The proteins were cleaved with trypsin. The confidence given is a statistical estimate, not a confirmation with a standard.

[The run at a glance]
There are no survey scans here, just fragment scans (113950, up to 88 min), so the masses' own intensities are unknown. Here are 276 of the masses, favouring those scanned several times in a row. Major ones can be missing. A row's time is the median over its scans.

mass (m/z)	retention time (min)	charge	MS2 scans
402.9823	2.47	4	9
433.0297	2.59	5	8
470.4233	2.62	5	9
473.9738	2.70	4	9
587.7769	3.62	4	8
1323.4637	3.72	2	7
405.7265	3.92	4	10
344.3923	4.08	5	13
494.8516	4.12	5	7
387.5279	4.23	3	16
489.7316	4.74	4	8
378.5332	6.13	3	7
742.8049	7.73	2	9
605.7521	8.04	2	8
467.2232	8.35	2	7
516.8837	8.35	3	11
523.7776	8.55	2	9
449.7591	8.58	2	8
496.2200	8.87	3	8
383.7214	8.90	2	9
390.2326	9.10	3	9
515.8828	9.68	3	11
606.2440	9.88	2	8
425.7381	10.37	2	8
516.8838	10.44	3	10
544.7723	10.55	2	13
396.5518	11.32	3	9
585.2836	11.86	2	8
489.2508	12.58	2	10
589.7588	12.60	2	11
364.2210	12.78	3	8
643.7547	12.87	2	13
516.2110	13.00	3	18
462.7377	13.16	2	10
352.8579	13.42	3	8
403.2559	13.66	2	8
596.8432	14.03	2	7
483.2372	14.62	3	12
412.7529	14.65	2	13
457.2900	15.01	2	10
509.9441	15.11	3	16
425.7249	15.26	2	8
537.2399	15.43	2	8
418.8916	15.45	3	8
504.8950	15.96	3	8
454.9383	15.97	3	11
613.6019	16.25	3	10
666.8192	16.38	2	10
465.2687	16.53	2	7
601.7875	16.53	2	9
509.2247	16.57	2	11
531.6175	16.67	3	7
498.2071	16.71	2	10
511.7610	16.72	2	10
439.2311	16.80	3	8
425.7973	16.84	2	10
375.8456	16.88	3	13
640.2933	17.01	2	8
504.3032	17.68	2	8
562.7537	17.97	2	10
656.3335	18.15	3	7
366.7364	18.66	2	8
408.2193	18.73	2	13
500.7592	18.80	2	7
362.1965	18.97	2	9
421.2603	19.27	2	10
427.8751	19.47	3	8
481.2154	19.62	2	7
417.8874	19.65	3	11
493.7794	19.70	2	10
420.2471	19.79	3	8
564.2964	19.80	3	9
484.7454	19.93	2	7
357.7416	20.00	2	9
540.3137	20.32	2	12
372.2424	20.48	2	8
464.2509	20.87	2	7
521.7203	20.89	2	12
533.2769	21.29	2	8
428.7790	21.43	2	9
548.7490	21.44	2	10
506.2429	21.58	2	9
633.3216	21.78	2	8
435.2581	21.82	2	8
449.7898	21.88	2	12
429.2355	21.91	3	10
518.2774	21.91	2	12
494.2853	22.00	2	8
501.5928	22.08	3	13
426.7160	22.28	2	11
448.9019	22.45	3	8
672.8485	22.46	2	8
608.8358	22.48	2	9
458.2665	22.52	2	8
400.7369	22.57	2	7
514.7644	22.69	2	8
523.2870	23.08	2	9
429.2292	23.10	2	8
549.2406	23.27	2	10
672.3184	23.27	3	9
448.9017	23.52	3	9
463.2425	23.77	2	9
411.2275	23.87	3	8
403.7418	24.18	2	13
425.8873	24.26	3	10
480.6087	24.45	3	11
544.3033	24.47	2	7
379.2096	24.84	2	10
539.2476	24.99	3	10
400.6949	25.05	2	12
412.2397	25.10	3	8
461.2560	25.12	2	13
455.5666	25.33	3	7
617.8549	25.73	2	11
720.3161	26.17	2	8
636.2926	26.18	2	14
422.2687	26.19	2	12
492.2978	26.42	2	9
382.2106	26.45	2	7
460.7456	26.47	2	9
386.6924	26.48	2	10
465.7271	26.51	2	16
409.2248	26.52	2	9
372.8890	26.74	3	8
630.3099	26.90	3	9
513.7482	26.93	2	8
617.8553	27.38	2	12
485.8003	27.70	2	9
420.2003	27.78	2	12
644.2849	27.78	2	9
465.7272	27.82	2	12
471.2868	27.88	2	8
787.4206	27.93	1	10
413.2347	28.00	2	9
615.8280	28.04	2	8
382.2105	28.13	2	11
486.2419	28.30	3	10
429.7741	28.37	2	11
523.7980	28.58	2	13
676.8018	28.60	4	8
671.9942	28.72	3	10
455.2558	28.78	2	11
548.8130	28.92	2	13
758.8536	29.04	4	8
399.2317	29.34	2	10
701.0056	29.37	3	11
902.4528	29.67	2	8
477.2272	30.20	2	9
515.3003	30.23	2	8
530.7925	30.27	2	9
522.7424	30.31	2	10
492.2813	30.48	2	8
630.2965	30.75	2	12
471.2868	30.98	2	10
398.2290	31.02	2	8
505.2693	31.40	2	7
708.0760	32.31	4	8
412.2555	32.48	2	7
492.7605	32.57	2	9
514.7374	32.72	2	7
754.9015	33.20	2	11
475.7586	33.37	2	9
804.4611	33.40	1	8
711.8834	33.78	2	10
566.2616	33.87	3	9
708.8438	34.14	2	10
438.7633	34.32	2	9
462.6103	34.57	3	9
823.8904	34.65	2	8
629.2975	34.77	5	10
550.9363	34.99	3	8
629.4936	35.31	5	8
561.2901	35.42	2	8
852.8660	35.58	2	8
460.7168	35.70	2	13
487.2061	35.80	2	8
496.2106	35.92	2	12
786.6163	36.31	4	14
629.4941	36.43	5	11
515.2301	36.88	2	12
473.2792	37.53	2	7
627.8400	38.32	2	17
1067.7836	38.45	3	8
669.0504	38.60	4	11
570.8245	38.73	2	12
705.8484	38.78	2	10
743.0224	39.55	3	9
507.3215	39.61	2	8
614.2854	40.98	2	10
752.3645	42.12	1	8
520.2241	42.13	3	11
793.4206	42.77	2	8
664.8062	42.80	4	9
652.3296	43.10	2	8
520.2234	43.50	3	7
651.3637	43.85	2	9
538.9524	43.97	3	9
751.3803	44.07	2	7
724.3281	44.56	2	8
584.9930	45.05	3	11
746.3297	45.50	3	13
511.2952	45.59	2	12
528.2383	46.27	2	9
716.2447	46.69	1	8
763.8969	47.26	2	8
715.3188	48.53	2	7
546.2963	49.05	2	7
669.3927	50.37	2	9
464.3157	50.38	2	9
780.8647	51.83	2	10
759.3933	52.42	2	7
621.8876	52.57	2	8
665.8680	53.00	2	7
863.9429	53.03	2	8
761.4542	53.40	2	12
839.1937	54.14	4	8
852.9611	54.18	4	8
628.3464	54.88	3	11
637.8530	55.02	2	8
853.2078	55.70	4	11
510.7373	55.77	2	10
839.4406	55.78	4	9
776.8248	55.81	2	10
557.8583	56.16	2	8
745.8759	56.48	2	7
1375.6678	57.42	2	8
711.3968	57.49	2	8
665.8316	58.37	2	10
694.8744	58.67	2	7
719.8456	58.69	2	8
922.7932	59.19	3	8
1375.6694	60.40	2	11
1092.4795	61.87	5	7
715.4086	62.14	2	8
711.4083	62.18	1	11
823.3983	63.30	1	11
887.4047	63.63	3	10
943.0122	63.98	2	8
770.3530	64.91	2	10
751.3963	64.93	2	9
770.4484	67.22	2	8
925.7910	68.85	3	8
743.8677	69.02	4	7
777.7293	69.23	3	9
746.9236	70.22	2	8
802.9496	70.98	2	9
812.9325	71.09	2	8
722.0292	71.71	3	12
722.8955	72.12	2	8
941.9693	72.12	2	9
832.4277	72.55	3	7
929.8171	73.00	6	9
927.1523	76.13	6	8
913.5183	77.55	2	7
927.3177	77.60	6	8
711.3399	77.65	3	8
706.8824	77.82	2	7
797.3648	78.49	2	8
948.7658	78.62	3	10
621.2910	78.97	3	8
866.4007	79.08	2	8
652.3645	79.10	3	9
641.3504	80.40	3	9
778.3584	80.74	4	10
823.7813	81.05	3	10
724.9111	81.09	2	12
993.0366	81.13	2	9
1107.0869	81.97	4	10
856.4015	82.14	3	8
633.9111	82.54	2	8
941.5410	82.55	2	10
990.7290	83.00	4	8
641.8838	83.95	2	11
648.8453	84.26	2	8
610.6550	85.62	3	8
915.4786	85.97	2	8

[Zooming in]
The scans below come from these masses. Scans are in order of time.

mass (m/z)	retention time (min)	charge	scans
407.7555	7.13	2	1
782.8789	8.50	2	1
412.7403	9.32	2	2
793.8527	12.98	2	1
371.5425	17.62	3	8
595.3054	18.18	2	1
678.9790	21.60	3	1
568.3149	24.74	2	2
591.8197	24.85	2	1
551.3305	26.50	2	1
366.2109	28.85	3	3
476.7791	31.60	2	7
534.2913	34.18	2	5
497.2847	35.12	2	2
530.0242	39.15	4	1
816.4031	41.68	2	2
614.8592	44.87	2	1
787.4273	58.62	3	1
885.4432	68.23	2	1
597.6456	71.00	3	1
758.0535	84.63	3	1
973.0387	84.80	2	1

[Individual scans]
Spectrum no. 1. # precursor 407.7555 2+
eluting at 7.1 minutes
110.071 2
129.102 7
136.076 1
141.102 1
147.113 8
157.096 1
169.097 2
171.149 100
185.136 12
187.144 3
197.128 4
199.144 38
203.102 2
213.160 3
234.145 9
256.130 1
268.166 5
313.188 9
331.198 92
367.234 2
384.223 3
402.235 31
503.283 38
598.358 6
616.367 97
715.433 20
Potential peptides:
  VVITAPSK | 0.99
Labelled peaks: 129.102 -> y1-H2O, 141.102 -> int AP-CO, 147.113 -> y1, 169.097 -> int AP, 171.149 -> a2, 199.144 -> b2, 213.160 -> int VI, 234.145 -> y2, 256.130 -> int APS, 313.188 -> y3-H2O, 331.198 -> y3, 384.223 -> y4-H2O, 402.235 -> y4, 503.283 -> y5, 598.358 -> y6-H2O, 616.367 -> y6, 715.433 -> y7

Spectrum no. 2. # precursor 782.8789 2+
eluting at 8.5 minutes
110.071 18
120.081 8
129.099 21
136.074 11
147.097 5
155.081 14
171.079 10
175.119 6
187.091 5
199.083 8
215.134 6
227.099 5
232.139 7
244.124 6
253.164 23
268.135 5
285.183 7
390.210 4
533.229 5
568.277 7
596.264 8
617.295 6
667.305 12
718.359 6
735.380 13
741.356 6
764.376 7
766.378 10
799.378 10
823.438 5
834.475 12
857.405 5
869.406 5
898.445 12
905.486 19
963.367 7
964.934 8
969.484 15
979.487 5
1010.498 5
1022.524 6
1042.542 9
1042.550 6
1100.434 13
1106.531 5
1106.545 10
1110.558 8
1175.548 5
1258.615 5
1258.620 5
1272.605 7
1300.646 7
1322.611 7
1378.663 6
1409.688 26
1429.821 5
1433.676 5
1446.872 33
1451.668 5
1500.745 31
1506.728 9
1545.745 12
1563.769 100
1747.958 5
Potential peptides:
  LESEHAVYM[Oxidation]VASGR | 0.90
Labelled peaks: 110.071 -> immonium H, 136.074 -> immonium Y, 175.119 -> y1, 232.139 -> y2, 390.210 -> y4, 568.277 -> a5, 596.264 -> b5, 667.305 -> b6, 735.380 -> y7-CH4SO, 766.378 -> b7, 799.378 -> y7, 898.445 -> y8, 905.486 -> y9-CH4SO, 969.484 -> y9, 1042.542 -> y10-CH4SO, 1106.545 -> y10, 1175.548 -> b10, 1258.620 -> y12-CH4SO, 1322.611 -> y12, 1433.676 -> y13-H2O, 1451.668 -> y13

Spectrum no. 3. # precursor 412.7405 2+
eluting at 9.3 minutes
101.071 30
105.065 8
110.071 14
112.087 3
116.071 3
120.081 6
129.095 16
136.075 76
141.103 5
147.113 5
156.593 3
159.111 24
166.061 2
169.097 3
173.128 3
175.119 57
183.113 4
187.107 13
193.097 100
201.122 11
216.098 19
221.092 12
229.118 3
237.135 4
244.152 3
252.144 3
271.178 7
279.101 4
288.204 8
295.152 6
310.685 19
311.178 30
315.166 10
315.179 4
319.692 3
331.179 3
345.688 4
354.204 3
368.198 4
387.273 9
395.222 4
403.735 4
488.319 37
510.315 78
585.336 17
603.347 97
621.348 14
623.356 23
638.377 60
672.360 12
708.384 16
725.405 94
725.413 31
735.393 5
Potential peptides:
  VSQVVHR | 0.90
Labelled peaks: 101.071 -> immonium Q, 110.071 -> immonium H, 112.087 -> immonium R-NH3, 159.111 -> a2, 169.097 -> b2-H2O, 175.119 -> y1, 187.107 -> b2, 216.098 -> int SQ, 237.135 -> int VH, 295.152 -> y2-NH3, 311.178 -> y5-NH3^2, 315.166 -> b3, 319.692 -> y5^2, 354.204 -> y6-H2O^2, 403.735 -> p-H2O^2, 510.315 -> y4, 621.348 -> y5-NH3, 638.377 -> y5, 708.384 -> y6-NH3, 725.405 -> y6

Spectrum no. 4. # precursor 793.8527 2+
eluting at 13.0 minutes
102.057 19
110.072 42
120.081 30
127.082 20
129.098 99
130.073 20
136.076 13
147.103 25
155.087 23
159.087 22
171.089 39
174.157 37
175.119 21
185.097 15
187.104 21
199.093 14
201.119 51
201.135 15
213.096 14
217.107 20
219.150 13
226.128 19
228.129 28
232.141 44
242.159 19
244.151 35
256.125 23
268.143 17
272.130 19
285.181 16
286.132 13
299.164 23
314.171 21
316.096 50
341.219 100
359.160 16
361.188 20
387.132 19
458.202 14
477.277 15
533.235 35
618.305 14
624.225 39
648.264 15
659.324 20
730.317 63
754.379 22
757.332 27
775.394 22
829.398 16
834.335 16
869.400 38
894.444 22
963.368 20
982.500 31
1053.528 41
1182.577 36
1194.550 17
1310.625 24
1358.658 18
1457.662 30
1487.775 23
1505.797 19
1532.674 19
Potential peptides:
  EM[Oxidation]GAEALDNYTQTK | 0.99
Labelled peaks: 102.057 -> a1, 136.076 -> immonium Y, 316.096 -> b3-H2O, 387.132 -> b4-H2O, 477.277 -> y4, 618.305 -> y11-H2O^2, 754.379 -> y6, 869.400 -> y7, 982.500 -> y8, 1053.528 -> y9, 1182.577 -> y10, 1310.625 -> y12, 1457.662 -> y13

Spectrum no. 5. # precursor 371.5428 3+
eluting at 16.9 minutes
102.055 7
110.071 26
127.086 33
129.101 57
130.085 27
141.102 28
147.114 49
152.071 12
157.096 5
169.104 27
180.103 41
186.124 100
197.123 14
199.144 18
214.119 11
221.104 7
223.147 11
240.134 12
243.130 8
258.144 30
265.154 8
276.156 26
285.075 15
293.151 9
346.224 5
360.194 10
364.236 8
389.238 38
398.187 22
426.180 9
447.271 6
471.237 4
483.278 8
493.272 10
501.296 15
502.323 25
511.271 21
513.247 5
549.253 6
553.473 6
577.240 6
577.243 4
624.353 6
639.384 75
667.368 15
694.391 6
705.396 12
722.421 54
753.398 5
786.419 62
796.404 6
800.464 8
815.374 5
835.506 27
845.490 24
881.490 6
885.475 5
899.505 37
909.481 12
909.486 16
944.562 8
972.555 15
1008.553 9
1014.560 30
Potential peptides:
  NVLM[Oxidation]HIIEK | 0.99
Labelled peaks: 102.055 -> immonium E, 110.071 -> immonium H, 129.101 -> y1-H2O, 130.085 -> y1-NH3, 147.114 -> y1, 186.124 -> a2, 214.119 -> b2, 258.144 -> y2-H2O, 276.156 -> y2, 360.194 -> int VLM[Oxidation], 364.236 -> int HII, 389.238 -> y3, 398.187 -> int LM[Oxidation]H, 502.323 -> y4, 511.271 -> int LM[Oxidation]HI, 639.384 -> y5, 722.421 -> y6-CH4SO, 786.419 -> y6, 835.506 -> y7-CH4SO, 881.490 -> y7-H2O, 899.505 -> y7

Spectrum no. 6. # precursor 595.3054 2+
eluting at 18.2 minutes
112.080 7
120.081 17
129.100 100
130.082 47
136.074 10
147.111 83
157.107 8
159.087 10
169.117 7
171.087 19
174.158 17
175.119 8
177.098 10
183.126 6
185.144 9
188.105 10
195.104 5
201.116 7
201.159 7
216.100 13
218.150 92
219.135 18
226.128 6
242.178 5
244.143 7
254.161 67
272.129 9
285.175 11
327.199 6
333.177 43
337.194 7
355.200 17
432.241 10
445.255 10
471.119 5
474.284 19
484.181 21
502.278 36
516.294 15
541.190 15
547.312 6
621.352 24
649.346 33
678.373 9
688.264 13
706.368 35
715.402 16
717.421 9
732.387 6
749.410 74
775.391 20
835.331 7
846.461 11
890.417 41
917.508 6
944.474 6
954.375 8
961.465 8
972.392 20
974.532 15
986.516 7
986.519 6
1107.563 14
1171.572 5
Potential peptides:
  NTGAEAVESALK | 0.80
Labelled peaks: 147.111 -> y1, 188.105 -> a2, 216.100 -> b2, 547.312 -> y5, 717.421 -> y7, 846.461 -> y8, 917.508 -> y9, 974.532 -> y10

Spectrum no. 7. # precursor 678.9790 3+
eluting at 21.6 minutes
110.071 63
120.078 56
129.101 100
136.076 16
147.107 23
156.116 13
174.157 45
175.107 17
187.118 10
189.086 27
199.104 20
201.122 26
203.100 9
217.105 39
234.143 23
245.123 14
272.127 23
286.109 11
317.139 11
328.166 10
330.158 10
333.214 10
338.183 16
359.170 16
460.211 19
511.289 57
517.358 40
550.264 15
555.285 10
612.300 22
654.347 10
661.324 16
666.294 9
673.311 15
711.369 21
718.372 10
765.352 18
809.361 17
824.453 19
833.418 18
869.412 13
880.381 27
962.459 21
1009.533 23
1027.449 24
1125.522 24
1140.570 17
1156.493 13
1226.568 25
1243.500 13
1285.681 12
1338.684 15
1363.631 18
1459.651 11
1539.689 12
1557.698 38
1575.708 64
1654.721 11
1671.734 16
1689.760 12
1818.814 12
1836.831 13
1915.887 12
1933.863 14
Potential peptides:
  TPFNPN[Deamidated]HTYESEFHVSK | 0.80
  TPFN[Deamidated]PNHTYESEFHVSK | 0.10
Labelled peaks, taking the likeliest candidate: 110.071 -> immonium H, 120.078 -> immonium F, 129.101 -> y1-H2O, 136.076 -> immonium Y, 199.104 -> b2, 234.143 -> y2, 328.166 -> b3-H2O, 333.214 -> y3, 359.170 -> int PFN, 460.211 -> b4, 673.311 -> p-NH3^3, 809.361 -> b7, 833.418 -> y7, 962.459 -> y8, 1125.522 -> y9, 1226.568 -> y10, 1363.631 -> y11, 1557.698 -> y13-H2O, 1575.708 -> y13, 1671.734 -> y14-H2O, 1689.760 -> y14, 1818.814 -> y15-H2O, 1836.831 -> y15, 1915.887 -> y16-H2O, 1933.863 -> y16

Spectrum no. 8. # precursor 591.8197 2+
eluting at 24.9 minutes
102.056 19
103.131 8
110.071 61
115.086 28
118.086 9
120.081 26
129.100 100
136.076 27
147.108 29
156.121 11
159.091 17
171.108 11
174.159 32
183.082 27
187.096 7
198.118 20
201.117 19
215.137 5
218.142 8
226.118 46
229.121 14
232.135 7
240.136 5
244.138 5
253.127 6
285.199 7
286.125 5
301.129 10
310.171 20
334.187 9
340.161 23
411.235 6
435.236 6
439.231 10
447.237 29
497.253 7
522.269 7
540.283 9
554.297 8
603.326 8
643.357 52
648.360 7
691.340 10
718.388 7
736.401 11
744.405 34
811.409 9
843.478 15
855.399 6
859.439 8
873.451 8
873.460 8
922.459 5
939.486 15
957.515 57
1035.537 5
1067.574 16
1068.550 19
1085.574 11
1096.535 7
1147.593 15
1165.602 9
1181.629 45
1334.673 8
Potential peptides:
  PQNVTPVHYK | 0.99
Labelled peaks: 110.071 -> immonium H, 136.076 -> immonium Y, 226.118 -> b2, 301.129 -> int HY, 334.187 -> int PVH, 340.161 -> b3, 411.235 -> a4, 435.236 -> int TPVH, 439.231 -> b4, 447.237 -> y3, 497.253 -> int PVHY, 522.269 -> b5-H2O, 540.283 -> b5, 643.357 -> y5, 718.388 -> b7-H2O, 736.401 -> b7, 744.405 -> y6, 843.478 -> y7, 873.460 -> b8, 957.515 -> y8, 1067.574 -> y9-H2O, 1068.550 -> y9-NH3, 1085.574 -> y9

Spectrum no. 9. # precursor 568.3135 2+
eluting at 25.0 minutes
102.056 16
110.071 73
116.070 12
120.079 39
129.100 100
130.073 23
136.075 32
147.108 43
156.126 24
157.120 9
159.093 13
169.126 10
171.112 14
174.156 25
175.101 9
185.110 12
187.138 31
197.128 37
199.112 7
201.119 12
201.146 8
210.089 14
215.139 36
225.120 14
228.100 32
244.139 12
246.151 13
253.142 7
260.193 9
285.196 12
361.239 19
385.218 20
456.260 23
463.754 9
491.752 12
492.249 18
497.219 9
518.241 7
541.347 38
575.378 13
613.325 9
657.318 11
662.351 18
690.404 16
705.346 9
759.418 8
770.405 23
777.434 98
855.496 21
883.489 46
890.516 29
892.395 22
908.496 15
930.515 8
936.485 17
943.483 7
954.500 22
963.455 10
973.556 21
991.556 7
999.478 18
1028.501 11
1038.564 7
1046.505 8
Potential peptides:
  GSTLSDTITIK | 0.99
Labelled peaks: 129.100 -> y1-H2O, 228.100 -> b3-H2O, 260.193 -> y2, 361.239 -> y3, 575.378 -> y5, 690.404 -> y6, 759.418 -> y7-H2O, 777.434 -> y7, 890.516 -> y8, 973.556 -> y9-H2O, 991.556 -> y9

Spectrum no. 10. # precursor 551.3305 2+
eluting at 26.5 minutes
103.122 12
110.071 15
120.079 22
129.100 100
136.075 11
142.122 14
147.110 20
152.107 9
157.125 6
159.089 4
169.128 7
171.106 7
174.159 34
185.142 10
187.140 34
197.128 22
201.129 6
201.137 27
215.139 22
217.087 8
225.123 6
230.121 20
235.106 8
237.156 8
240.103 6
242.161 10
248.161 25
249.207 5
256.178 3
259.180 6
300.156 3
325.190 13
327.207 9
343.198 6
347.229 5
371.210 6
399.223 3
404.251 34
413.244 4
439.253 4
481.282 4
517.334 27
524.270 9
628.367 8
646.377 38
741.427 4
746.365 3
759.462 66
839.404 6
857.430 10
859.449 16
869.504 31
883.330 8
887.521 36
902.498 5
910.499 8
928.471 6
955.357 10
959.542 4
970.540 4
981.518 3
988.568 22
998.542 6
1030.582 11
Potential peptides:
  LTQLEIGVTK | 0.99
Labelled peaks: 197.128 -> b2-H2O, 215.139 -> b2, 248.161 -> y2, 300.156 -> int EIG, 325.190 -> b3-H2O, 343.198 -> b3, 347.229 -> y3, 399.223 -> int EIGV, 404.251 -> y4, 439.253 -> b4-NH3, 517.334 -> y5, 628.367 -> y6-H2O, 646.377 -> y6, 759.462 -> y7, 869.504 -> y8-H2O, 887.521 -> y8, 988.568 -> y9

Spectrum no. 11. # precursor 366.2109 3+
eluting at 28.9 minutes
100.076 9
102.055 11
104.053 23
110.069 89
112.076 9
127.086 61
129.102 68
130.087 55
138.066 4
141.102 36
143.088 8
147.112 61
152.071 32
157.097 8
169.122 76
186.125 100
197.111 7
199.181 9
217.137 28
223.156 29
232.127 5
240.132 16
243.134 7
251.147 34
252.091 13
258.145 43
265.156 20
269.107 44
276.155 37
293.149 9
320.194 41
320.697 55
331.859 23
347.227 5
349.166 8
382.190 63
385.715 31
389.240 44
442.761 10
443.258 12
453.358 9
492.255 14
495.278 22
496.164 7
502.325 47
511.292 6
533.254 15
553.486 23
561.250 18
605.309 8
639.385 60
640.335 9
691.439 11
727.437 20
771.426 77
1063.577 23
Against scan 5, this peptide measures about 16.00 Da lighter. Shared peaks include scan 5's y1, y2, y3, y4 and y5.
Potential peptides:
  NVLMHIIEK | 0.99
Labelled peaks: 102.055 -> immonium E, 104.053 -> immonium M, 110.069 -> immonium H, 129.102 -> y1-H2O, 130.087 -> y1-NH3, 147.112 -> y1, 186.125 -> a2, 258.145 -> y2-H2O, 276.155 -> y2, 320.194 -> y5^2, 382.190 -> int LMH, 385.715 -> y6^2, 389.240 -> y3, 495.278 -> int LMHI, 502.325 -> y4, 639.385 -> y5

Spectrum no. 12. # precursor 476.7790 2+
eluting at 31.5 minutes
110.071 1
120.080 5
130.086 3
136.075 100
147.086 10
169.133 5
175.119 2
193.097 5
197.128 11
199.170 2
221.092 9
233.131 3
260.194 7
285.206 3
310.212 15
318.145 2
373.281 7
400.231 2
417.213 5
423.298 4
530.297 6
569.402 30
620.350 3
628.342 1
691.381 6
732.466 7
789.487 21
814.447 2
Potential peptides:
  YGYPVIIK | 0.99
Labelled peaks: 130.086 -> y1-NH3, 136.075 -> immonium Y, 169.133 -> int PV-CO, 193.097 -> a2, 197.128 -> int PV, 221.092 -> b2, 260.194 -> y2, 285.206 -> y5^2, 310.212 -> int PVI, 318.145 -> int GYP, 373.281 -> y3, 417.213 -> int GYPV, 423.298 -> int PVII, 569.402 -> y5, 732.466 -> y6, 789.487 -> y7

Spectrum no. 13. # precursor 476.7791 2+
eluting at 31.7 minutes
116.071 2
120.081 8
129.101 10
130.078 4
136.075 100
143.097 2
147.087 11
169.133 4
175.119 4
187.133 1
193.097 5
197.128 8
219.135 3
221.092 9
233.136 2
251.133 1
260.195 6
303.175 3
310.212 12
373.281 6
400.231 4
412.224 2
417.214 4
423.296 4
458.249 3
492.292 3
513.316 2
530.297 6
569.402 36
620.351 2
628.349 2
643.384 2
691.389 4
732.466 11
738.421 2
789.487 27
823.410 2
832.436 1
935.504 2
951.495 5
The same precursor as scan 12 and at about the same time. The peaks in common include scan 12's b2, y2, y3, y5, y6 and y7.
Potential peptides:
  YGYPVIIK | 0.99
Labelled peaks: 129.101 -> y1-H2O, 136.075 -> immonium Y, 169.133 -> int PV-CO, 193.097 -> a2, 197.128 -> int PV, 221.092 -> b2, 260.195 -> y2, 310.212 -> int PVI, 373.281 -> y3, 417.214 -> int GYPV, 423.296 -> int PVII, 569.402 -> y5, 732.466 -> y6, 789.487 -> y7

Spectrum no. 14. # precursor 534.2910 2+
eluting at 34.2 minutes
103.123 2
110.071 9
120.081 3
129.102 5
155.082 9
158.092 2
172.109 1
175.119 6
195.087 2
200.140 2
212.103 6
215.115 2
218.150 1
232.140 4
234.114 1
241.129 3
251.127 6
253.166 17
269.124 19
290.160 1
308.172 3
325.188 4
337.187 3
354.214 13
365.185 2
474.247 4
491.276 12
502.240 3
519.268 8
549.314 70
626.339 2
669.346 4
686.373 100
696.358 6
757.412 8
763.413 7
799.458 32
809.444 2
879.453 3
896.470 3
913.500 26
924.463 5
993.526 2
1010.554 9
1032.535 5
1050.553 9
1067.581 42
Potential peptides:
  GPNLHGIFGR | 0.95
  GPNLHGLFGR | 0.05
Labelled peaks, taking the likeliest candidate: 110.071 -> immonium H, 120.081 -> immonium F, 155.082 -> b2, 158.092 -> y1-NH3, 175.119 -> y1, 195.087 -> int HG, 212.103 -> int PN, 215.115 -> y2-NH3, 232.140 -> y2, 241.129 -> a3, 269.124 -> b3, 308.172 -> int LHG, 325.188 -> int PNL, 365.185 -> b4-NH3, 491.276 -> a5, 502.240 -> b5-NH3, 519.268 -> b5, 549.314 -> y5, 669.346 -> y6-NH3, 686.373 -> y6, 799.458 -> y7, 896.470 -> y8-NH3, 913.500 -> y8, 993.526 -> y9-NH3, 1010.554 -> y9, 1067.581 -> p

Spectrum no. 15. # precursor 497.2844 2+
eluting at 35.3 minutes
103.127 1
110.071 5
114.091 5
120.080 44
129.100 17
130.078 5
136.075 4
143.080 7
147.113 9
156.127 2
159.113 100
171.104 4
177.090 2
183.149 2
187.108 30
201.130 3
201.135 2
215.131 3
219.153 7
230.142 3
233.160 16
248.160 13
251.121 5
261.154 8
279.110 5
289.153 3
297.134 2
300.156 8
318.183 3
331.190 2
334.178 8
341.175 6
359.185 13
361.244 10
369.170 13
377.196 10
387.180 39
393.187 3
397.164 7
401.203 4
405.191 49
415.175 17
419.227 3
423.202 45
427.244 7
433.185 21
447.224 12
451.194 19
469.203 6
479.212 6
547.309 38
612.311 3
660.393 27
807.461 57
Potential peptides:
  SVFLGEITK | 0.99
Labelled peaks: 120.080 -> immonium F, 147.113 -> y1, 159.113 -> a2, 187.108 -> b2, 248.160 -> y2, 300.156 -> int LGE, 318.183 -> int FLG, 334.178 -> b3, 361.244 -> y3, 401.203 -> int GEIT, 447.224 -> int FLGE, 547.309 -> y5, 660.393 -> y6, 807.461 -> y7

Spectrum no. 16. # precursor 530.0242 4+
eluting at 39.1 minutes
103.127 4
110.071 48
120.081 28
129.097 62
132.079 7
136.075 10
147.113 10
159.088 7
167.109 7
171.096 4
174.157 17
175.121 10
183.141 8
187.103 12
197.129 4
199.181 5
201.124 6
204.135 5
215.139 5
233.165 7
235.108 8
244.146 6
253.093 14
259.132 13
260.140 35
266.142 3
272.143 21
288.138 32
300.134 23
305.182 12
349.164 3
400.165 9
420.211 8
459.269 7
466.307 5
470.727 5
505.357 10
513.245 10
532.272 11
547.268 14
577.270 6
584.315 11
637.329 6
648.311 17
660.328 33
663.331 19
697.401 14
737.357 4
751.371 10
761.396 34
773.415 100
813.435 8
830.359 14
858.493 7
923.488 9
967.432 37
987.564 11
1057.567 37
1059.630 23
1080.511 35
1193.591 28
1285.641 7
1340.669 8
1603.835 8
Potential peptides:
  HDFITTDHLLFIDKDTGK picked at isotope +1 | 0.99
Labelled peaks: 110.071 -> immonium H, 120.081 -> immonium F, 147.113 -> y1, 204.135 -> y2, 253.093 -> b2, 266.142 -> y5-NH3^2, 305.182 -> y3, 400.165 -> b3, 420.211 -> y4, 513.245 -> b4, 663.331 -> y6, 830.359 -> b7, 923.488 -> y8, 967.432 -> b8, 1080.511 -> b9, 1193.591 -> b10, 1340.669 -> b11, 1603.835 -> y14

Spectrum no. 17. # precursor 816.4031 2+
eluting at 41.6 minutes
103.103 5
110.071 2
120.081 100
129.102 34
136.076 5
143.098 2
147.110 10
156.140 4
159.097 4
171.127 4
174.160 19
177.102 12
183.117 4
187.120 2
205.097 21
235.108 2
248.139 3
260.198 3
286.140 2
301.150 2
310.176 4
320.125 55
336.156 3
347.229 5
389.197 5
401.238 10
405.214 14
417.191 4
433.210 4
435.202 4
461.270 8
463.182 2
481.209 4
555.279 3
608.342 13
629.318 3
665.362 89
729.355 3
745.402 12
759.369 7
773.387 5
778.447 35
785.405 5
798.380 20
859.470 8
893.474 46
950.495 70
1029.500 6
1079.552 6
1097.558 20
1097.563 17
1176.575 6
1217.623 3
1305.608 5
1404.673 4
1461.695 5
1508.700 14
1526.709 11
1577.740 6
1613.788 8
Potential peptides:
  QVVEFGNVGFSGTYK | 0.80
Labelled peaks: 120.081 -> immonium F, 129.102 -> y1-H2O, 136.076 -> immonium Y, 147.110 -> y1, 310.176 -> y2, 555.279 -> y5, 759.369 -> y7, 1029.500 -> y10, 1176.575 -> y11, 1305.608 -> y12, 1404.673 -> y13

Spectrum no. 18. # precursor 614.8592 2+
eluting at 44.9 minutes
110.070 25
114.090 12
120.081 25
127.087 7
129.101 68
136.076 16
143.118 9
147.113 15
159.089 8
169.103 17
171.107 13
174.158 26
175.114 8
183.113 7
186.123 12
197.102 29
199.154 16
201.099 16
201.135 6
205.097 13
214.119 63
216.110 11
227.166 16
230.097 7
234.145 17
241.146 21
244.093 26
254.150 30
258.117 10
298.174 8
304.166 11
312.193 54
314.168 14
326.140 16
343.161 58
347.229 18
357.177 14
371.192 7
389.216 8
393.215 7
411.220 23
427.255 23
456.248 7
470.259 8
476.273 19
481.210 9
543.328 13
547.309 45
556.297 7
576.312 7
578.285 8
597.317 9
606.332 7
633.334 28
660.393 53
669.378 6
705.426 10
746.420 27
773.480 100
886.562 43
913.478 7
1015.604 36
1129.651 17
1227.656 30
Potential peptides:
  VNEILIAELSK | 0.99
Labelled peaks: 147.113 -> y1, 186.123 -> a2, 214.119 -> b2, 234.145 -> y2, 343.161 -> b3, 347.229 -> y3, 357.177 -> int NEI, 427.255 -> int LIAE, 456.248 -> b4, 470.259 -> int NEIL, 476.273 -> y4, 547.309 -> y5, 660.393 -> y6, 773.480 -> y7, 886.562 -> y8, 1015.604 -> y9, 1129.651 -> y10

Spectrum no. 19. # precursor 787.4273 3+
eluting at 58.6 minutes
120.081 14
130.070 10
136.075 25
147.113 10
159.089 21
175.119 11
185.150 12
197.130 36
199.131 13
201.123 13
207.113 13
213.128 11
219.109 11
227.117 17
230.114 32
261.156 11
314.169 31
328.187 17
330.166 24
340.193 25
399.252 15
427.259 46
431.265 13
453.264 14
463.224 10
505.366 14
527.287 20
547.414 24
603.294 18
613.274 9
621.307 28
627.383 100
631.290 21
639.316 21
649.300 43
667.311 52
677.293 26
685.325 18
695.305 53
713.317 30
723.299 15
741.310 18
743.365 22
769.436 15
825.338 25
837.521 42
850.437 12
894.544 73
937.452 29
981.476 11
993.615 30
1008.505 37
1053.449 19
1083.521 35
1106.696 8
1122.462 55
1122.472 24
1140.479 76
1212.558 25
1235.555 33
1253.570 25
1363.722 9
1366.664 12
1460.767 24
Potential peptides:
  SLDHDQELDSILVGPIPVGINK picked at isotope +1 | 0.99
Labelled peaks: 147.113 -> y1, 201.123 -> b2, 261.156 -> y2, 431.265 -> y4, 627.383 -> y6, 825.338 -> b7, 837.521 -> y8, 894.544 -> y9, 993.615 -> y10, 1053.449 -> b9, 1106.696 -> y11, 1122.472 -> b10-H2O, 1140.479 -> b10, 1235.555 -> b11-H2O, 1253.570 -> b11, 1366.664 -> b12

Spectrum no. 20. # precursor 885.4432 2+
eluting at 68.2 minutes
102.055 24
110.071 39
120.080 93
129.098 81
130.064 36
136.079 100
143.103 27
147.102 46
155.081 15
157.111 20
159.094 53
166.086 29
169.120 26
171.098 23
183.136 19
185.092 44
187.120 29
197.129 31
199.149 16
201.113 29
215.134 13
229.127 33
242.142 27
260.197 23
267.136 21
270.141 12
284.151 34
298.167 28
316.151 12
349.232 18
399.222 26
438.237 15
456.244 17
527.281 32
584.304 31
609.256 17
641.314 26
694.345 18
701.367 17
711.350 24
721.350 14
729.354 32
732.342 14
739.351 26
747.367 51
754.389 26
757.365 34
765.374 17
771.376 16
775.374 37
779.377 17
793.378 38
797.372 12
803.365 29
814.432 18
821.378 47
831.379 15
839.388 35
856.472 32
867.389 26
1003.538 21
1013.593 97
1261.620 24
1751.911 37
Potential peptides: none found

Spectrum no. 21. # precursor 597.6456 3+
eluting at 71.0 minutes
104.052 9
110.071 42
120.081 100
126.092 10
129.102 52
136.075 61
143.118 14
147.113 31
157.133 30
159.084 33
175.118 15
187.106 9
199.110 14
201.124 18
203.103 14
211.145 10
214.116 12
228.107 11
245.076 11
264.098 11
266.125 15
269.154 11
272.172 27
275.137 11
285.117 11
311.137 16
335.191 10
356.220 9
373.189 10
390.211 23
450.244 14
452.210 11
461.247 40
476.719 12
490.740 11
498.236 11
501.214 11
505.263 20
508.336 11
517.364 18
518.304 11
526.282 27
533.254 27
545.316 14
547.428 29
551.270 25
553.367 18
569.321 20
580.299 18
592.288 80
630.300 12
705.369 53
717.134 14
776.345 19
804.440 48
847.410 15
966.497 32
Potential peptides:
  ALEDEFAPIVIMATNR picked at isotope +1 | 0.90
Labelled peaks: 104.052 -> immonium M, 120.081 -> immonium F, 157.133 -> a2, 175.118 -> y1, 390.211 -> y3, 461.247 -> y4, 592.288 -> y5, 705.369 -> y6, 776.345 -> b7, 804.440 -> y7

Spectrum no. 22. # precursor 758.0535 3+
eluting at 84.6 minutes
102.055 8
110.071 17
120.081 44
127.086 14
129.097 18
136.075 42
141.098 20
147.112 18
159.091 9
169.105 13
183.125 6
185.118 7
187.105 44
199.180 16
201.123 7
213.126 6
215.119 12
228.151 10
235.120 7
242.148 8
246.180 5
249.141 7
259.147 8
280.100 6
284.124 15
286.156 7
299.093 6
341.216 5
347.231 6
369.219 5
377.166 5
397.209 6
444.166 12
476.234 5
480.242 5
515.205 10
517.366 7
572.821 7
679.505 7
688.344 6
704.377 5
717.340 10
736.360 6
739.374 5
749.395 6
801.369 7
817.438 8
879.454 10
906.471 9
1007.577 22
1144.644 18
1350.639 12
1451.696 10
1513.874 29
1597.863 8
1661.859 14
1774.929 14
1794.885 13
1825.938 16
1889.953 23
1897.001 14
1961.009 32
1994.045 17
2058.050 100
Potential peptides:
  DVPADLM[Oxidation]EQIHGLETLFTVK | 0.90
  DVP[Oxidation]ADLMEQIHGLETLFTVK | 0.05
Labelled peaks, taking the likeliest candidate: 102.055 -> immonium E, 110.071 -> immonium H, 120.081 -> immonium F, 147.112 -> y1, 187.105 -> a2, 201.123 -> int TV, 242.148 -> int QI, 246.180 -> y2, 284.124 -> int PAD, 347.231 -> y3, 397.209 -> int PADL, 572.821 -> y10^2, 749.395 -> y13-NH3^2, 879.454 -> y15-NH3^2, 1007.577 -> y9, 1144.644 -> y10, 1597.863 -> y14-CH4SO, 1661.859 -> y14, 1774.929 -> y15, 1889.953 -> y16, 1897.001 -> y17-CH4SO, 1961.009 -> y17, 1994.045 -> y18-CH4SO, 2058.050 -> y18

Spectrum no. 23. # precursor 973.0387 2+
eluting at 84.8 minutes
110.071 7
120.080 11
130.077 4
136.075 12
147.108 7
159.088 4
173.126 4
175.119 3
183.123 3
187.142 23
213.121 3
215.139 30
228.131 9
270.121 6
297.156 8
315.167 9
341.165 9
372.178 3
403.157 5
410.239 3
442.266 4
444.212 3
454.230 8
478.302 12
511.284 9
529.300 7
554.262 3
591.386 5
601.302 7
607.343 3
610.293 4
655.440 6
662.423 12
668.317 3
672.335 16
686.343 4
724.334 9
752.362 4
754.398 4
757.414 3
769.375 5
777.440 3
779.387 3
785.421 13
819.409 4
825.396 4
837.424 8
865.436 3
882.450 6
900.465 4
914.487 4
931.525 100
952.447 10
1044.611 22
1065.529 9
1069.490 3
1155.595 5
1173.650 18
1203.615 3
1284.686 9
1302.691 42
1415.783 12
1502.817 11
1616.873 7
Potential peptides:
  TLLNSIEELPGDALFAIK picked at isotope +1 | 0.99
Labelled peaks: 120.080 -> immonium F, 187.142 -> a2, 215.139 -> b2, 297.156 -> int LNS-H2O, 315.167 -> int LNS, 372.178 -> int IEE, 442.266 -> b4, 454.230 -> int PGDAL, 478.302 -> y4, 511.284 -> b5-H2O, 529.300 -> b5, 591.386 -> y5, 601.302 -> int PGDALF, 662.423 -> y6, 754.398 -> b7-NH3, 882.450 -> b8-H2O, 900.465 -> b8, 931.525 -> y9, 1044.611 -> y10, 1173.650 -> y11, 1284.686 -> y12-H2O, 1302.691 -> y12, 1415.783 -> y13, 1502.817 -> y14

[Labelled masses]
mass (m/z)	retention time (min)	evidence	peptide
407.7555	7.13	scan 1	VVITAPSK
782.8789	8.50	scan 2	LESEHAVYM[Oxidation]VASGR
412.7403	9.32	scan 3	VSQVVHR
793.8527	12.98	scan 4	EM[Oxidation]GAEALDNYTQTK
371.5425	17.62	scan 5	NVLM[Oxidation]HIIEK
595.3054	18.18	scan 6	NTGAEAVESALK (uncertain)
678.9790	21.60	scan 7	TPFNPN[Deamidated]HTYESEFHVSK (site uncertain)
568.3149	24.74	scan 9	GSTLSDTITIK
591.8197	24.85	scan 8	PQNVTPVHYK
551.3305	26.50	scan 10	LTQLEIGVTK
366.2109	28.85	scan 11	NVLMHIIEK
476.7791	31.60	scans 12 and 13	YGYPVIIK
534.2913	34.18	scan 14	GPNLHGIFGR
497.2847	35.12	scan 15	SVFLGEITK
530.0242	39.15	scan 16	HDFITTDHLLFIDKDTGK picked at isotope +1
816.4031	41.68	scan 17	QVVEFGNVGFSGTYK (uncertain)
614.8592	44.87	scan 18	VNEILIAELSK
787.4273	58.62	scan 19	SLDHDQELDSILVGPIPVGINK picked at isotope +1
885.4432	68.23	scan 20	unlabelled
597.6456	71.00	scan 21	ALEDEFAPIVIMATNR picked at isotope +1
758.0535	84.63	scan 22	DVPADLM[Oxidation]EQIHGLETLFTVK (site uncertain)
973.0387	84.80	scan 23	TLLNSIEELPGDALFAIK picked at isotope +1